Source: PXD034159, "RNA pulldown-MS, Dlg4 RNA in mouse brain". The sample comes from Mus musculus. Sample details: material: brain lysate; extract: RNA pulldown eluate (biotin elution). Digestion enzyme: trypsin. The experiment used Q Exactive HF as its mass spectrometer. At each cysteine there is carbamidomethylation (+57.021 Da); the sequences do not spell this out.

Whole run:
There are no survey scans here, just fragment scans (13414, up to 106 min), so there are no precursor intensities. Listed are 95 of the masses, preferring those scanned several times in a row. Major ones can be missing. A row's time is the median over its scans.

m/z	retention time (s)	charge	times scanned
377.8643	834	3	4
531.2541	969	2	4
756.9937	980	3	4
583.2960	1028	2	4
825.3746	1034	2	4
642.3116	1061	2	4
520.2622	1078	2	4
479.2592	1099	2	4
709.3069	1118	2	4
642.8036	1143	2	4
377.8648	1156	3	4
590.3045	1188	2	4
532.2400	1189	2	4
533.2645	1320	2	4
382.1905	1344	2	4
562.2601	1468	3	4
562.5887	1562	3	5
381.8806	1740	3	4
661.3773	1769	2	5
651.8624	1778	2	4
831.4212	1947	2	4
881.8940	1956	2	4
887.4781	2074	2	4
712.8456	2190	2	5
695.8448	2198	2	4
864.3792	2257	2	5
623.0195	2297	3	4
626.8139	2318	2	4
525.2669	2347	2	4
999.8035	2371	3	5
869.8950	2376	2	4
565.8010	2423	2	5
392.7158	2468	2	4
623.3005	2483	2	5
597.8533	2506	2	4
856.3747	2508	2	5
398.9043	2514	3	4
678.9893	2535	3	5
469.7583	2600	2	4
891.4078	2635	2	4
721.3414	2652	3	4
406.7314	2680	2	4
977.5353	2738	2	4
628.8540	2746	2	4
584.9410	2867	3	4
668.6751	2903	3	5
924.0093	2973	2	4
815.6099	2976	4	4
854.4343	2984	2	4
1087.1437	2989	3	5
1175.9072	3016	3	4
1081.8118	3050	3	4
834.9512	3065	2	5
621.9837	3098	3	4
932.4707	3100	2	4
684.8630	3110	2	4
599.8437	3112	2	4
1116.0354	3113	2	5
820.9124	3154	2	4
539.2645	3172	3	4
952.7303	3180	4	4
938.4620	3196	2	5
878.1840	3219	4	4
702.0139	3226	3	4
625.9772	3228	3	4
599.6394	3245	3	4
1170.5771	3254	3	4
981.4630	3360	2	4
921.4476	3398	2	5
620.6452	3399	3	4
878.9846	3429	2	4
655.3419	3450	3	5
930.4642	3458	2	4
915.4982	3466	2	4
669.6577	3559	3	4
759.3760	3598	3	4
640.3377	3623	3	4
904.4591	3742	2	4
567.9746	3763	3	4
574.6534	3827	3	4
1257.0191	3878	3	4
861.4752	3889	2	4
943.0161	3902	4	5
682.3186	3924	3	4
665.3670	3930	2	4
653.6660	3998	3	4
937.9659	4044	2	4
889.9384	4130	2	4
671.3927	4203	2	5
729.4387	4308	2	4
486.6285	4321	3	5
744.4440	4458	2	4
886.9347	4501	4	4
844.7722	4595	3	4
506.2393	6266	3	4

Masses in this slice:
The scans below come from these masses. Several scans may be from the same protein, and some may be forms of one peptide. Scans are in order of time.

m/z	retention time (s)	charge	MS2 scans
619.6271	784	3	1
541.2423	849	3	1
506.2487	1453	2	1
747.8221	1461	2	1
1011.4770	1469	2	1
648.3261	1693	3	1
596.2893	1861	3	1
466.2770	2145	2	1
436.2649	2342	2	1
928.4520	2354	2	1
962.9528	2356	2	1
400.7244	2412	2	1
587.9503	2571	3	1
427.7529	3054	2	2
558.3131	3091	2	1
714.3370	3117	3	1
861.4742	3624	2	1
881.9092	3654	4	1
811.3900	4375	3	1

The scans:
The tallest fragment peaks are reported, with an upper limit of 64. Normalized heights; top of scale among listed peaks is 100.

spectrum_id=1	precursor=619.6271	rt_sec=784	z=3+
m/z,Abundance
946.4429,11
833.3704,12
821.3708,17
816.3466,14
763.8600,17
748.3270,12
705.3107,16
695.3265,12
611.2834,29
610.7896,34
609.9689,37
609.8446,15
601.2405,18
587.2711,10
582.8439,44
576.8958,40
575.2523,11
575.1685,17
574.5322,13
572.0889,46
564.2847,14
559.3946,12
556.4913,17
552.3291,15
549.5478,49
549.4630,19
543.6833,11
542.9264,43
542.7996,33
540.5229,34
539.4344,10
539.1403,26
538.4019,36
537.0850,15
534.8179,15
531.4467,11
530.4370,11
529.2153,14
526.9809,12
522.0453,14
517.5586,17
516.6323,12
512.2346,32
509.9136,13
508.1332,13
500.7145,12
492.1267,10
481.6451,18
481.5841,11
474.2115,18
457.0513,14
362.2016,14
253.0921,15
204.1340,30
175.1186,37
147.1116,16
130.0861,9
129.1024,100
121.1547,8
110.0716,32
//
Identified fragments: y1 +K (147.11) | y2 +G (204.13) | y4 +SA (362.20) | y7 +NND (705.31) | y8 +Q (833.37) | y9 +L (946.44) | y13++ (695.33) | y14++ +H (763.86) | y15++ +D (821.37) | b13++ (748.33) | y1-H2O (129.10) | y1-NH3 (130.09) | y8-NH3 (816.35) | immonium H (110.07)
Sequence: SKDHAEDKLQNNDSAGK [almost certain, 99%]
Source protein: Serine/arginine-rich splicing factor 4 (Srsf4, Q8VE97)

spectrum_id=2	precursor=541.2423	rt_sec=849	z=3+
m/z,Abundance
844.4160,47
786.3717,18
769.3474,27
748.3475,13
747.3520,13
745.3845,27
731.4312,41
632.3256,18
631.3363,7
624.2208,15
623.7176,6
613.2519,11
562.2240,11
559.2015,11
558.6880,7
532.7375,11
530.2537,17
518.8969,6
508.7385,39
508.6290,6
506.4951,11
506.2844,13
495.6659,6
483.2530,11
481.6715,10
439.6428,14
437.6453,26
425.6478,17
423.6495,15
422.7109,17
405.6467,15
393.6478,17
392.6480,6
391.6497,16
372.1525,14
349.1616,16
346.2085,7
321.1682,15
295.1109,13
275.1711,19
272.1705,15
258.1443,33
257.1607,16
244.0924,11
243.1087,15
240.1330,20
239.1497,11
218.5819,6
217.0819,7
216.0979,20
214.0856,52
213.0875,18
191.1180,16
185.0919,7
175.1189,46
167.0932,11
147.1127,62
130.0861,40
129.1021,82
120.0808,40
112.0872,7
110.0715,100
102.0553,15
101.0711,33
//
Identified fragments: y1 +K (147.11) | y2 +Q (275.17) | y3 +A (346.21) | y8 (844.42) | y8++ (422.71) | b2 +NT (216.10) | y1-H2O (129.10) | y1-NH3 (130.09) | y2-H2O (257.16) | y2-NH3 (258.14) | b6-H2O (613.25) | immonium Q (101.07)
Sequence: NTDQATM[Oxidation]PDNTAAQK [almost certain, 99%]
Source protein: Myosin-14 (Myh14, Q6URW6)

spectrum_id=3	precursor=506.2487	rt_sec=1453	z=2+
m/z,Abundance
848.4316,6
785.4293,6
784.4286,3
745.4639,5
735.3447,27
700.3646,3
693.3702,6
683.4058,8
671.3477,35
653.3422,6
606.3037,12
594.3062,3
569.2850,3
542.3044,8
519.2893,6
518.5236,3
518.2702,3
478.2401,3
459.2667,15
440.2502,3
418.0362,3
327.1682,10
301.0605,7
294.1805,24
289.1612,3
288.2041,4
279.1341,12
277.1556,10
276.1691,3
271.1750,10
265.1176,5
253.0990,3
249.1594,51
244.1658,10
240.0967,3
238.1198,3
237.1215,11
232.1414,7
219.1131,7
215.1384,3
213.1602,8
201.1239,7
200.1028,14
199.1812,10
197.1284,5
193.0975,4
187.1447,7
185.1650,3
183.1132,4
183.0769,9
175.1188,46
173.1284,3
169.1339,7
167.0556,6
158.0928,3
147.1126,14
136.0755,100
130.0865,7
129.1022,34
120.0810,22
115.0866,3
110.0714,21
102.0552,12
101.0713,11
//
Identified fragments: y1 +R (175.12) | y2 +N (289.16) | y4 +GI (459.27) | y5 +M[Oxidation] (606.30) | y6 +E (735.34) | y7 +L (848.43) | b2 +YL (277.16) | y1-NH3 (158.09) | y5-CH4SO (542.30) | y6-CH4SO (671.35) | y7-CH4SO (784.43) | a2 (249.16) | immonium E (102.06) | immonium Y (136.08)
Sequence: YLEM[Oxidation]GINR [almost certain, 99%]
Source protein: Protein piccolo (Pclo, Q9QYX7)

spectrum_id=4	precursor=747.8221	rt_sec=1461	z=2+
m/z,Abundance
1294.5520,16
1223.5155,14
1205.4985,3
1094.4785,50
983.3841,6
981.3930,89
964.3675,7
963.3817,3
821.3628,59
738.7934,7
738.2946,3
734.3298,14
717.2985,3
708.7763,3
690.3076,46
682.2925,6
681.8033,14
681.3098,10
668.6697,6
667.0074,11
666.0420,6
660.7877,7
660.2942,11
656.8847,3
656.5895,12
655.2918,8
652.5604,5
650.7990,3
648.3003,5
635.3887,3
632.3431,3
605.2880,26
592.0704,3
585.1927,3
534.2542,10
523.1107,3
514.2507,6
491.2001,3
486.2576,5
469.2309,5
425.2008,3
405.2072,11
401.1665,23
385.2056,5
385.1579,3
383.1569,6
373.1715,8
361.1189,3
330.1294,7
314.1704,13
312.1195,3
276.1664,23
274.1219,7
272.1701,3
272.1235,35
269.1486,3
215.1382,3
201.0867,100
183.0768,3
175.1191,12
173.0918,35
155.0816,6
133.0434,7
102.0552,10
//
Identified fragments: y1 +R (175.12) | y2 +T (276.17) | y3 +E (405.21) | y4 +E (534.25) | y5 +A (605.29) | y6 +E (734.33) | y7 +S (821.36) | y8 +C (981.39) | y8++ (491.20) | y9 +L (1094.48) | y10 +E (1223.52) | y11 +A (1294.55) | b2 +AE (201.09) | b3 +A (272.12) | b4 +E (401.17) | b5 +L (514.25) | y6-NH3 (717.30) | y8-H2O (963.38) | y8-NH3 (964.37) | y10-H2O (1205.50) | b2-H2O (183.08) | b4-H2O (383.16) | a2 (173.09) | a4 (373.17) | a5 (486.26) | int(LC) (274.12) | int(EAE-H2O) (312.12) | int(AEL) (314.17) | int(EAE) (330.13) | immonium E (102.06) | immonium C(cam) (133.04)
Sequence: AEAELCSEAEETR [almost certain, 99%]
Source protein: Myosin-14 (Myh14, Q6URW6)

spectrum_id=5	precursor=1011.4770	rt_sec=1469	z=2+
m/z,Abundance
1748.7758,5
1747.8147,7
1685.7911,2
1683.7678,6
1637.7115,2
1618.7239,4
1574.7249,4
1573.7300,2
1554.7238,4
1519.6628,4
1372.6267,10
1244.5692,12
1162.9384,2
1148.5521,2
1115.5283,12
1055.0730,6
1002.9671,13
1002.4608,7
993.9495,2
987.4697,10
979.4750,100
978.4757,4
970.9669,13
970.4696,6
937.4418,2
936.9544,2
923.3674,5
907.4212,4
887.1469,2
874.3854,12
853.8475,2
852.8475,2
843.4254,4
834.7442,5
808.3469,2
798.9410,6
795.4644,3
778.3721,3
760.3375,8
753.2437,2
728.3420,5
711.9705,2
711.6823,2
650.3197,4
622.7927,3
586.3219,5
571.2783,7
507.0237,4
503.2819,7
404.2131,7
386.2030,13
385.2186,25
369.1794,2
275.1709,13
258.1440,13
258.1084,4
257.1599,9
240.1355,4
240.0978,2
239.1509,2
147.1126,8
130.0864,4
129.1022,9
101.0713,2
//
Identified fragments: y1 +K (147.11) | y2 +Q (275.17) | y3 +E (404.21) | y4 +V (503.28) | y5 +M[Oxidation] (650.32) | y6 +Q (778.37) | y7 +E (907.42) | y9 +LQ (1148.55) | y14 (1637.71) | b3 +RLD (385.22) | b5 +GE (571.28) | b8 +SSE (874.39) | b9 +L (987.47) | b10 +Q (1115.53) | b11 +E (1244.57) | b11++ (622.79) | b12 +Q (1372.63) | b13 +M[Oxidation] (1519.66) | b13++ (760.34) | b14 +V (1618.72) | y1-H2O (129.10) | y1-NH3 (130.09) | y2-H2O (257.16) | y2-NH3 (258.14) | y3-H2O (386.20) | y14-CH4SO (1573.73) | b14-CH4SO (1554.72) | b15-CH4SO (1683.77) | p-CH4SO++ (979.48) | p-H2O++ (1002.46) | p-NH3++ (1002.97) | int(QE-H2O) (240.10) | int(QE) (258.11) | immonium Q (101.07) | y14-CH4SO 13C (1574.72)
Sequence: RLDGESSELQEQM[Oxidation]VEQK [almost certain, 99%]
Source protein: Myosin-14 (Myh14, Q6URW6)

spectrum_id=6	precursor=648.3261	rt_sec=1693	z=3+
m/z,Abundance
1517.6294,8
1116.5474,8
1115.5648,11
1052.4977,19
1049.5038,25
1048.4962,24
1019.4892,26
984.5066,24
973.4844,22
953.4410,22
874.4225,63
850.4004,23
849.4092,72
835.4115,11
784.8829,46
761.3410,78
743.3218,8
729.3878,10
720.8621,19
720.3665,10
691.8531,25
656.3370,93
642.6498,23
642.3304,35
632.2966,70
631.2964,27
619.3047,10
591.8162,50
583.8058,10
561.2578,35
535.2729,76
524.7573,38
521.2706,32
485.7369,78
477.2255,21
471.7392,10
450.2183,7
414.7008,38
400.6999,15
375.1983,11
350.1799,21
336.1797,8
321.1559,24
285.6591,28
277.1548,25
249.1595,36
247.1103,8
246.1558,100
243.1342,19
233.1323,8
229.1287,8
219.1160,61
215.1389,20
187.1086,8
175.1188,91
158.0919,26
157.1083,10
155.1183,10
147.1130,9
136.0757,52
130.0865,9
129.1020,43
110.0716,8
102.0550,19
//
Identified fragments: y1 +R (175.12) | y2 +A (246.16) | y3 +E (375.20) | y5 +GE (561.26) | y6 +A (632.30) | y7 +E (761.34) | y8 +L (874.42) | y9 +V (973.48) | y11 +AA (1115.56) | b2++ +RR (157.11) | b4++ +QE (285.66) | b5++ +E (350.18) | b6++ +E (414.70) | b7++ +A (450.22) | b8++ +A (485.74) | b9++ +V (535.27) | b10++ +L (591.82) | b11++ +E (656.34) | b12++ +A (691.85) | b13++ +G (720.37) | b14++ +E (784.88) | b15++ +E (849.41) | y1-NH3 (158.09) | y2-NH3 (229.13) | y7-H2O (743.32) | b8-NH3 (953.44) | b8-NH3++ (477.23) | b9-NH3 (1052.50) | p-NH3+++ (642.65) | int(LE-CO) (215.14) | int(LE) (243.13) | immonium E (102.06)
Sequence: RRQEEEAAVLEAGEEAR [almost certain, 99%]
Source protein: Myosin-14 (Myh14, Q6URW6)

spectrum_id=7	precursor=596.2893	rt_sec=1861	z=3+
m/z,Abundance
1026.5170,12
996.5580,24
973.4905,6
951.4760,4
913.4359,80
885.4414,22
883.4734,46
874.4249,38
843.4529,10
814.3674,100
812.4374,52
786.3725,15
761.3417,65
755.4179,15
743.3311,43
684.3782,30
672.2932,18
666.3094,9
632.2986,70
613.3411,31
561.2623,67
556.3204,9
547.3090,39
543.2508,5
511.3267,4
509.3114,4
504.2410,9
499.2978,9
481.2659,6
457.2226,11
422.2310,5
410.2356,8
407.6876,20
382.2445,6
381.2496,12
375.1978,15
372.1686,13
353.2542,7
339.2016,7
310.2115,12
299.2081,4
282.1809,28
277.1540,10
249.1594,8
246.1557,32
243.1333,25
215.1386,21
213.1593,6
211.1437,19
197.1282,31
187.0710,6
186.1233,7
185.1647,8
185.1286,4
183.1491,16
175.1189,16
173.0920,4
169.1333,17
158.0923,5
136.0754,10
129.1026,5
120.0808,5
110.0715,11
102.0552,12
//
Compared with scan 6, this peptide measures about 156.11 Da lighter. Shared peaks include that scan's y1, y2, y3, y5, y6, y7, y8 and y9. Shifted by that mass, divided by the ion's charge: that scan's b7++ to 372.17 (b6++ here), b8++ to 407.69 (b7++ here), b9++ to 457.22 (b8++ here).
Identified fragments: y1 +R (175.12) | y2 +A (246.16) | y3 +E (375.20) | y4 +E (504.24) | y5 +G (561.26) | y6 +A (632.30) | y7 +E (761.34) | y8 +L (874.42) | y9 +V (973.49) | b4 (543.25) | b5 +E (672.29) | b6 +A (743.33) | b6++ (372.17) | b7 +A (814.37) | b7++ (407.69) | b8 +V (913.44) | b8++ (457.22) | b9 +L (1026.52) | y1-NH3 (158.09) | a7 (786.37) | a8 (885.44) | int(VL-CO) (185.16) | int(GE) (187.07) | int(VL) (213.16) | int(LE-CO) (215.14) | int(LE) (243.13) | immonium E (102.06)
Sequence: RQEEEAAVLEAGEEAR [almost certain, 99%]
Source protein: Myosin-14 (Myh14, Q6URW6)
Probably mixed in: VPLAGAAGGPGIGR (2+), giving b2 (197.13) | b3 (310.21) | b4 (381.25) | y5 (499.30) | b6 (509.31) | y6 (556.32) | y7 (613.34) | y8 (684.38) | y9 (755.42) | y10 (812.44) | y11 (883.47) | y12 (996.56)

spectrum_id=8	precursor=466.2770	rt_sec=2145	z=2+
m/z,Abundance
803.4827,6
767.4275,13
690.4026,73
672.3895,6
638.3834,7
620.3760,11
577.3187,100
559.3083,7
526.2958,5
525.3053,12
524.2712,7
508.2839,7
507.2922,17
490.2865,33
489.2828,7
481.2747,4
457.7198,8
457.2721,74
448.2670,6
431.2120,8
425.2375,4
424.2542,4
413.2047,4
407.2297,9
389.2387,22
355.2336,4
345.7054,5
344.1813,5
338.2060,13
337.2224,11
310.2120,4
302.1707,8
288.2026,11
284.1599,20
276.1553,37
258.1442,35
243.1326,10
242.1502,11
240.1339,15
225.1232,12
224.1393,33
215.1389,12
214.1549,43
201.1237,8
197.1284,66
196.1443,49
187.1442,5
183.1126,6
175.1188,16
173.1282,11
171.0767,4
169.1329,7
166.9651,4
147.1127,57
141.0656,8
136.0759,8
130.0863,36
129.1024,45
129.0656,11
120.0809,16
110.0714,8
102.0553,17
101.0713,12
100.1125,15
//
Identified fragments: y1 +K (147.11) | y2 +E (276.16) | y3 +L (389.24) | y4 +T (490.29) | y5 +S (577.32) | y6 +L (690.40) | y6++ (345.71) | y7 +L (803.48) | b2 +QL (242.15) | b3 +L (355.23) | y1-H2O (129.10) | y1-NH3 (130.09) | y2-H2O (258.14) | y5-H2O (559.31) | y6-H2O (672.39) | b2-H2O (224.14) | b2-NH3 (225.12) | b3-H2O (337.22) | b3-NH3 (338.21) | b4-H2O (424.25) | b4-NH3 (425.24) | b5-H2O (525.31) | b6-H2O (638.38) | b7-H2O (767.43) | a1 (101.07) | a2 (214.15) | p-H2O++ (457.27) | int(LS-CO) (173.13) | int(LS-H2O) (183.11) | int(TL-CO) (187.14) | int(TL-H2O) (197.13) | int(LS) (201.12) | int(TL) (215.14) | int(LE) (243.13) | int(LST-H2O) (284.16) | int(LST) (302.17) | int(TLE) (344.18) | int(STLE) (431.21) | immonium E (102.06)
Sequence: QLLSTLEK [almost certain, 99%]
Source protein: Myosin-14 (Myh14, Q6URW6)

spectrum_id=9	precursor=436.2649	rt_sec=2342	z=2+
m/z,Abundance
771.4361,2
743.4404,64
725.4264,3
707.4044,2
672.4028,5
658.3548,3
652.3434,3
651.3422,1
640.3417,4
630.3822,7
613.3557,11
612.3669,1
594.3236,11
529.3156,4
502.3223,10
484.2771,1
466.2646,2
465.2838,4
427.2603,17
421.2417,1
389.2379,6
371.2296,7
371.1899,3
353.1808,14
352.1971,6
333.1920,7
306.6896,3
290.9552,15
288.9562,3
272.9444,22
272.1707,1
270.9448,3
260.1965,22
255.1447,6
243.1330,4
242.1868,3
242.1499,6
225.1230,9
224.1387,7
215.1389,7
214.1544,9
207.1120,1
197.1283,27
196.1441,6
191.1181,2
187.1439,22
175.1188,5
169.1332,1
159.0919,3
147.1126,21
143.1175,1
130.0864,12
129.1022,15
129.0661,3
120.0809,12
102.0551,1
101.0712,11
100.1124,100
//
Identified fragments: y1 +K (147.11) | y2 +L (260.20) | y3 +E (389.24) | y4 +L (502.32) | y5 +Q (630.38) | b2 +QL (242.15) | y1-H2O (129.10) | y1-NH3 (130.09) | y2-H2O (242.19) | y3-H2O (371.23) | y5-H2O (612.37) | y5-NH3 (613.36) | y5-H2O++ (306.69) | b2-H2O (224.14) | b2-NH3 (225.12) | b3-H2O (352.20) | b3-NH3 (353.18) | b4-H2O (465.28) | b4-NH3 (466.26) | b5-H2O (594.32) | b6-H2O (707.40) | a1 (101.07) | a2 (214.15) | p-H2O++ (427.26) | int(QLE) (371.19) | int(LQLE) (484.28) | immonium E (102.06)
Sequence: QLQLELK [almost certain, 99%]
Source protein: Coronin-2B (Coro2b, Q8BH44)

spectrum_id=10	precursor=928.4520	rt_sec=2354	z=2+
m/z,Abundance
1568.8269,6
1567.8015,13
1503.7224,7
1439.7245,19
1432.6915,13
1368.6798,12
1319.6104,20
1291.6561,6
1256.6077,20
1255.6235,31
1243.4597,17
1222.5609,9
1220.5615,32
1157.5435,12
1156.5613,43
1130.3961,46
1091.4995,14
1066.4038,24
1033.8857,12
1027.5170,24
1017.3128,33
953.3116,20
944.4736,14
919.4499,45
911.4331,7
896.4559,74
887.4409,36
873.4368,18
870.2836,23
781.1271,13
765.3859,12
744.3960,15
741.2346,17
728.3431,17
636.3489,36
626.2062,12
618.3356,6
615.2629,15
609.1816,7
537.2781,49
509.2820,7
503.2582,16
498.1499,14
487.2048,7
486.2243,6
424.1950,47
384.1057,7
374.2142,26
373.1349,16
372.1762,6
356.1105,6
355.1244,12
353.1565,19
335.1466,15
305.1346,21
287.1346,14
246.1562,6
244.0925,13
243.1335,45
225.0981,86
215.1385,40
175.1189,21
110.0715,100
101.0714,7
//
Identified fragments: y1 +R (175.12) | y2 +A (246.16) | y3 +Q (374.21) | y4 +E (503.26) | y6 +QL (744.40) | y7 +E (873.44) | y8 +A (944.47) | y9 +M[Oxidation] (1091.50) | y10 +E (1220.56) | y11 +V (1319.61) | y12 +L (1432.69) | y13 +A (1503.72) | b2 +HS (225.10) | b3 +Q (353.16) | b4 +A (424.20) | b5 +L (537.28) | b6 +V (636.35) | b7 +E (765.39) | y4-NH3 (486.22) | y9-CH4SO (1027.52) | y10-CH4SO (1156.56) | y11-CH4SO (1255.62) | y14-CH4SO (1567.80) | b3-H2O (335.15) | b6-H2O (618.34) | b11-H2O (1222.56) | a5 (509.28) | p-CH4SO++ (896.46) | p-H2O++ (919.45) | int(LE-CO) (215.14) | int(LE) (243.13) | int(SQA) (287.13) | immonium Q (101.07) | immonium H (110.07)
Sequence: HSQALVEM[Oxidation]AEQLEQAR [almost certain, 99%]
Source protein: Myosin-14 (Myh14, Q6URW6)

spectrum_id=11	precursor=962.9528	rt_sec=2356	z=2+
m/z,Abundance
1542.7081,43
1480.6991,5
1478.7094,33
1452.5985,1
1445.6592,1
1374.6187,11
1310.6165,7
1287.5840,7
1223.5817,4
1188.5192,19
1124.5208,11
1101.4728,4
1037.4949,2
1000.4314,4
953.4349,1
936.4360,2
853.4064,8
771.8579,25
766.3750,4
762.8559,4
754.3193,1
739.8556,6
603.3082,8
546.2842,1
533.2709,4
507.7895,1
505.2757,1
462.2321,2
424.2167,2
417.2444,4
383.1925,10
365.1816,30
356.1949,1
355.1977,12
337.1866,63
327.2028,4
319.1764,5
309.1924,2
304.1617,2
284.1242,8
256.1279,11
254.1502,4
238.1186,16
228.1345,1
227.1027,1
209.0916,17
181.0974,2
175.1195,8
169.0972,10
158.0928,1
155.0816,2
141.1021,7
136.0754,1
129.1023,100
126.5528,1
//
Identified fragments: y1 +R (175.12) | y2 +E (304.16) | y3 +L (417.24) | y4 +E (546.28) | y5 +G (603.31) | y6 +Y (766.38) | y7 +S (853.41) | y8 +M[Oxidation] (1000.43) | y10 +ST (1188.52) | y11 +V (1287.58) | y12 +S (1374.62) | y13 +A (1445.66) | y14 +P (1542.71) | y14++ (771.86) | b2 +EP (227.10) | b3 +G (284.12) | b4 +V (383.19) | y1-NH3 (158.09) | y8-CH4SO (936.44) | y9-CH4SO (1037.49) | y10-CH4SO (1124.52) | y11-CH4SO (1223.58) | y12-CH4SO (1310.62) | y14-CH4SO (1478.71) | y14-CH4SO++ (739.86) | y14-H2O++ (762.86) | b2-H2O (209.09) | b4-H2O (365.18) | b5-H2O (462.23) | b6-H2O (533.27) | a3 (256.13) | a4 (355.20) | int(PA-CO) (141.10) | int(PG) (155.08) | int(PA) (169.10) | int(PGV) (254.15) | immonium Y (136.08)
Sequence: EPGVPASVSTM[Oxidation]SYGELER [almost certain, 99%]
Source protein: Myosin-14 (Myh14, Q6URW6)

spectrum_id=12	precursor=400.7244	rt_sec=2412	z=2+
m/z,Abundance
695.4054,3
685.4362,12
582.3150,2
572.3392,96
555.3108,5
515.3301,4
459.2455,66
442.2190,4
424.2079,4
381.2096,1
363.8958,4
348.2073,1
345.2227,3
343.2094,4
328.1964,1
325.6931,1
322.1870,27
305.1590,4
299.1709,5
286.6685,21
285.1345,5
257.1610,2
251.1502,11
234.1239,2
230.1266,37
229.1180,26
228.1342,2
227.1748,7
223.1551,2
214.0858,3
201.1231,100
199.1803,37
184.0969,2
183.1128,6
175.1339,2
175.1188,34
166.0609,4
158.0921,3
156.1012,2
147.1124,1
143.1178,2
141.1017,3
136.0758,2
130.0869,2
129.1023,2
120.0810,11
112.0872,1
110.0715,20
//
Identified fragments: nothing assigned
Sequence: unidentified

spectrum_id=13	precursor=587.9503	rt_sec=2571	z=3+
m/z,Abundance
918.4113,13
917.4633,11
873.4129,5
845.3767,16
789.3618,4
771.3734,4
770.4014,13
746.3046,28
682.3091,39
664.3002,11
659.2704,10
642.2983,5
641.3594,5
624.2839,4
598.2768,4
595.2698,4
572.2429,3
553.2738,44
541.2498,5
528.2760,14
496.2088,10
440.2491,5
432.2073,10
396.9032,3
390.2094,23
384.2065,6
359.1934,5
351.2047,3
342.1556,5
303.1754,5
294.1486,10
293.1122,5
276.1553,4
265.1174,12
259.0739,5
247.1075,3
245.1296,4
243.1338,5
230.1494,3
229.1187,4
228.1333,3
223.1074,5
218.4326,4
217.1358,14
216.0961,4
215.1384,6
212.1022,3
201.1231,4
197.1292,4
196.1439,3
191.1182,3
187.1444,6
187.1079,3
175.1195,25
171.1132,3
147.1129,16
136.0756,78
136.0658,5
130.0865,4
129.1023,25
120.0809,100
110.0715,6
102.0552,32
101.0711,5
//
Identified fragments: y1 +K (147.11) | y2 +M[Oxidation] (294.15) | y4 +SD (496.21) | y5 +Y (659.27) | y6 +S (746.30) | y7 +V (845.38) | b5 (528.28) | b6 +I (641.36) | b7 +E (770.40) | b8 +F (917.46) | y1-H2O (129.10) | y1-NH3 (130.09) | y2-CH4SO (230.15) | y4-CH4SO (432.21) | y5-CH4SO (595.27) | y6-CH4SO (682.31) | int(VS) (187.11) | int(IE-CO) (215.14) | int(IE) (243.13) | immonium E (102.06) | immonium F (120.08) | immonium Y (136.08)
Sequence: KNEGVIEFVSYSDM[Oxidation]K [almost certain, 99%]
Source protein: Serine/arginine-rich splicing factor 4 (Srsf4, Q8VE97)
Probably mixed in: FAQHGTFEYEYSQR (3+), giving y1 (175.12) | y2 (303.18) | y3 (390.21) | b5 (541.25) | y4 (553.27) | b6 (642.30) | b8 (918.41)

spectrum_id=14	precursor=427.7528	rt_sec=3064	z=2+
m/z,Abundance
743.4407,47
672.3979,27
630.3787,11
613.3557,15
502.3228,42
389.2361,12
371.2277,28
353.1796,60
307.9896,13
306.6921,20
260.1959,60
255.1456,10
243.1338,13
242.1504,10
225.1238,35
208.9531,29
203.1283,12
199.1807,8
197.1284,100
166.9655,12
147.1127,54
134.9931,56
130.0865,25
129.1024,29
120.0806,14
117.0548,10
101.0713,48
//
Relative to scan 9, the neutral mass is about 17.02 Da lighter. The peaks in common include scan 9's y1, y2, y3, y4 and y5. Shifted by that mass: scan 9's b2 to 225.12.
Identified fragments: y1 +K (147.11) | y2 +L (260.20) | y3 +E (389.24) | y4 +L (502.32) | y5 +Q (630.38) | b2 +[Gln->pyro-Glu]-QL (225.12) | b3 +Q (353.18) | y1-H2O (129.10) | y1-NH3 (130.09) | y3-H2O (371.23) | y5-NH3 (613.36) | y5-H2O++ (306.69) | a2 (197.13) | int(LQ) (242.15) | int(LE) (243.13) | immonium Q (101.07)
Sequence: [Gln->pyro-Glu]-QLQLELK [almost certain, 99%]
Source protein: Coronin-2B (Coro2b, Q8BH44)

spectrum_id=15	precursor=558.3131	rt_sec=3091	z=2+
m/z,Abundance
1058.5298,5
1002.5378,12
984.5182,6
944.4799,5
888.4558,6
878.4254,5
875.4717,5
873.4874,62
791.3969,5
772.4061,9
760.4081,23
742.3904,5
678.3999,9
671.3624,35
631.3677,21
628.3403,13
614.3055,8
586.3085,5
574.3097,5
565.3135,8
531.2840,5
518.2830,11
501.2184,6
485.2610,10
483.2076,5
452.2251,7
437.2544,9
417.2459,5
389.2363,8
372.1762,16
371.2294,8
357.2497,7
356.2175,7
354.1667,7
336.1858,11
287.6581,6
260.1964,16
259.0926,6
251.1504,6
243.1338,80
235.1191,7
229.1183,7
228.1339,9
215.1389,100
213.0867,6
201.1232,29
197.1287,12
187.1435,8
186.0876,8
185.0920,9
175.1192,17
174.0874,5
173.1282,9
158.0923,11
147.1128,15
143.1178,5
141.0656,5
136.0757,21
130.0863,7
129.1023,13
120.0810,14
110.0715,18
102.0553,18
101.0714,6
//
Identified fragments: y1 +K (147.11) | y2 +L (260.20) | y3 +E (389.24) | y4 +E (518.28) | y5 +L (631.37) | y6 +E (760.41) | y7 +L (873.49) | y7++ (437.25) | y8 +E (1002.54) | b2 +LE (243.13) | b3 +L (356.22) | b4 +E (485.26) | y1-H2O (129.10) | y1-NH3 (130.09) | y3-H2O (371.23) | y6-H2O (742.39) | y8-H2O (984.52) | a2 (215.14) | int(EE) (259.09) | int(ELE-H2O) (354.17) | int(ELE) (372.18) | int(ELEE) (501.22) | immonium E (102.06)
Sequence: LELELEELK [almost certain, 99%]
Source protein: Myosin-14 (Myh14, Q6URW6)
Probably mixed in: NSLHLLM[Oxidation]ETLNATTPHYVR (4+), giving y1 (175.12) | b4 (452.23) | y4 (574.31) | y5 (671.36) | y6 (772.41)

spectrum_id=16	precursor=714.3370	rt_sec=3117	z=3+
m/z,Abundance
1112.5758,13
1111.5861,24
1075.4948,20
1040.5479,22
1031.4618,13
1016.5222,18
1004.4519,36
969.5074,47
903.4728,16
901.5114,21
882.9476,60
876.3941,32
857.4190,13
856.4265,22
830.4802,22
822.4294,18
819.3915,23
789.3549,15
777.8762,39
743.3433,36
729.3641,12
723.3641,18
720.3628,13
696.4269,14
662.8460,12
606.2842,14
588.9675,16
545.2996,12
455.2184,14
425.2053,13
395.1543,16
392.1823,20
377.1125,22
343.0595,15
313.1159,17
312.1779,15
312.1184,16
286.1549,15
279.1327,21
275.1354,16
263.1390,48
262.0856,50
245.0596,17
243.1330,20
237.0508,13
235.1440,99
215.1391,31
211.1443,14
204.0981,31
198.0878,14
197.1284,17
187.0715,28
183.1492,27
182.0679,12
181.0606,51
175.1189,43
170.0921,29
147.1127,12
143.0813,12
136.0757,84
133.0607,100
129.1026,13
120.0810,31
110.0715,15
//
Identified fragments: y1 +R (175.12) | y5 (606.28) | y6 +H (743.34) | y7 +L (856.43) | y8 +L (969.51) | y9 +A (1040.55) | y10 +A (1111.59) | y12++ +NV (662.85) | y13++ +D (720.36) | y14++ +N[Deamidated] (777.88) | y16++ +PL (882.95) | y16+++ (588.97) | b2 +NM[Oxidation] (262.09) | b3 +D (377.11) | b2-CH4SO (198.09) | b2-NH3 (245.06) | b3-CH4SO (313.12) | immonium H (110.07)
Sequence: NM[Oxidation]DPLN[Deamidated]DNVAALLHQSTDR [almost certain, 98%]
Source protein: Myosin-14 (Myh14, Q6URW6)

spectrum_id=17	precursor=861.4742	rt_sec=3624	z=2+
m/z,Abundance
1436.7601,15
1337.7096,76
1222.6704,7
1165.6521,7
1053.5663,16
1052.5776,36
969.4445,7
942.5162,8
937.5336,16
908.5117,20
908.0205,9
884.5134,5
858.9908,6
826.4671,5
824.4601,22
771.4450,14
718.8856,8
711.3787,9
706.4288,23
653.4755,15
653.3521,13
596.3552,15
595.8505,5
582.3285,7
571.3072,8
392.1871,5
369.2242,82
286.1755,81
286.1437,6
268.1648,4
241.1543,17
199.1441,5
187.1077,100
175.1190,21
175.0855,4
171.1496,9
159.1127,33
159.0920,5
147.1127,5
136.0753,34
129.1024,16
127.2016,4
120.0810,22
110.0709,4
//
Identified fragments: nothing assigned
Sequence: no reliable match

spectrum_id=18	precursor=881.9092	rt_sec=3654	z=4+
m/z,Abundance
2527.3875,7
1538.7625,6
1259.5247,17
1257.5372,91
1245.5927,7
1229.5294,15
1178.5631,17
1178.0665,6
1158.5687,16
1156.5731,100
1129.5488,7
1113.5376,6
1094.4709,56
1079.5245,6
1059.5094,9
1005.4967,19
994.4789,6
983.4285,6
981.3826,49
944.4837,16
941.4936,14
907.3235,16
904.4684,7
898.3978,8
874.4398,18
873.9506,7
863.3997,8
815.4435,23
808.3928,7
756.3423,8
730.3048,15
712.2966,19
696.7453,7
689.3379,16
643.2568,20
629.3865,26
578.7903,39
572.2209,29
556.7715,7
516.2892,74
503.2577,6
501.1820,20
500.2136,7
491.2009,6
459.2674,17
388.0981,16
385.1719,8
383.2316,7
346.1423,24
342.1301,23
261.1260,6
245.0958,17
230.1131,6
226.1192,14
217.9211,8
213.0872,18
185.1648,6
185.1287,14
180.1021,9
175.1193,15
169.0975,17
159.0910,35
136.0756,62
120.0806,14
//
Identified fragments: y1 +R (175.12) | y4 +GIN (459.27) | y5 +G (516.29) | y7 +WL (815.44) | y8 +E (944.48) | y9 +D (1059.51) | y10 +P (1156.57) | y10++ (578.79) | b8 (981.38) | b8++ (491.20) | b9 +I (1094.47) | b10 +Y (1257.54) | y17-H2O++ (904.47) | int(PA) (169.10) | int(AL) (185.13) | int(PD) (213.09) | int(PM[Oxidation]) (245.10) | int(PDE) (342.13) | int(PM[Oxidation]T) (346.14) | int(PALT) (383.23) | int(PGTE) (385.17) | int(PM[Oxidation]TPG) (500.21) | immonium Y (136.08) | immonium W (159.09)
Sequence: RSDSYQEDIYPM[Oxidation]TPGTEPALTPDEWLGGINR [highly likely, 90%]
Source protein: Coronin-2B (Coro2b, Q8BH44)

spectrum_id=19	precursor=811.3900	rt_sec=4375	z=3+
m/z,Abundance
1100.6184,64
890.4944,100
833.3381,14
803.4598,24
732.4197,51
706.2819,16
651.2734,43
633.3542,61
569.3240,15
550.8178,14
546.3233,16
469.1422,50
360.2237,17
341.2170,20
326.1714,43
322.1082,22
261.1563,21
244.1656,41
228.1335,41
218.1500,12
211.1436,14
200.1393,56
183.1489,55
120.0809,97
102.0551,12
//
Identified fragments: y2 +NK (261.16) | y3 +V (360.22) | y5 +SV (546.32) | y6 +S (633.35) | y7 +V (732.42) | y8 +A (803.46) | y9 +S (890.49) | y11 +PL (1100.62) | y11++ (550.82) | b3 +SSM[Oxidation] (322.11) | b4 +M[Oxidation] (469.14) | b7-CH4SO (706.28) | int(PL-CO) (183.15) | int(PL) (211.14) | int(PGFFSD) (651.27) | immonium F (120.08)
Sequence: SSM[Oxidation]M[Oxidation]PGFFSDVNPLSAVSSVVNK [highly likely, 90%]
Source protein: Protein piccolo (Pclo, Q9QYX7)

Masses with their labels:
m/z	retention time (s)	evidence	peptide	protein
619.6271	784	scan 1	SKDHAEDKLQNNDSAGK	Srsf4
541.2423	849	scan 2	NTDQATM[Oxidation]PDNTAAQK	Myh14
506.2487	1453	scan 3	YLEM[Oxidation]GINR	Pclo
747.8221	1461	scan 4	AEAELCSEAEETR	Myh14
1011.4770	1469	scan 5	RLDGESSELQEQM[Oxidation]VEQK	Myh14
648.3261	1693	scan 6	RRQEEEAAVLEAGEEAR	Myh14
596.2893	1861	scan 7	RQEEEAAVLEAGEEAR	Myh14
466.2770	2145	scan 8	QLLSTLEK	Myh14
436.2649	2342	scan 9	QLQLELK	Coro2b
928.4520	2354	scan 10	HSQALVEM[Oxidation]AEQLEQAR	Myh14
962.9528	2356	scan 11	EPGVPASVSTM[Oxidation]SYGELER	Myh14
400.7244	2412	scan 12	unknown	-
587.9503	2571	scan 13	KNEGVIEFVSYSDM[Oxidation]K	Srsf4
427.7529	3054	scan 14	[Gln->pyro-Glu]-QLQLELK	Coro2b
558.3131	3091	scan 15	LELELEELK	Myh14
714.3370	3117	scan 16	NM[Oxidation]DPLN[Deamidated]DNVAALLHQSTDR	Myh14
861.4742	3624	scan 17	unknown	-
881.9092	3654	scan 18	RSDSYQEDIYPM[Oxidation]TPGTEPALTPDEWLGGINR	Coro2b
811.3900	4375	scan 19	SSM[Oxidation]M[Oxidation]PGFFSDVNPLSAVSSVVNK	Pclo

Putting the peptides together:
- Scans 1 and 13: 2 peptides of Serine/arginine-rich splicing factor 4 (Srsf4, Q8VE97). These scans cover residues 140-154 and 270-286 of its 489 residues.
- Scans 2, 4, 5, 6, 7, 8, 10, 11, 15 and 16: 10 peptides of Myosin-14 (Myh14, Q6URW6). These scans cover residues 223-240, 389-403, 618-636, 919-931, 1080-1096, 1222-1237, 1399-1415, 1462-1469 and 1643-1651 of its 2000 residues.
- Scans 3 and 19: 2 peptides of Protein piccolo (Pclo, Q9QYX7). These scans cover residues 147-169 and 3728-3735 of its 5068 residues.
- Scans 9, 14 and 18: 2 peptides of Coronin-2B (Coro2b, Q8BH44). These scans cover residues 360-390 and 465-471 of its 480 residues.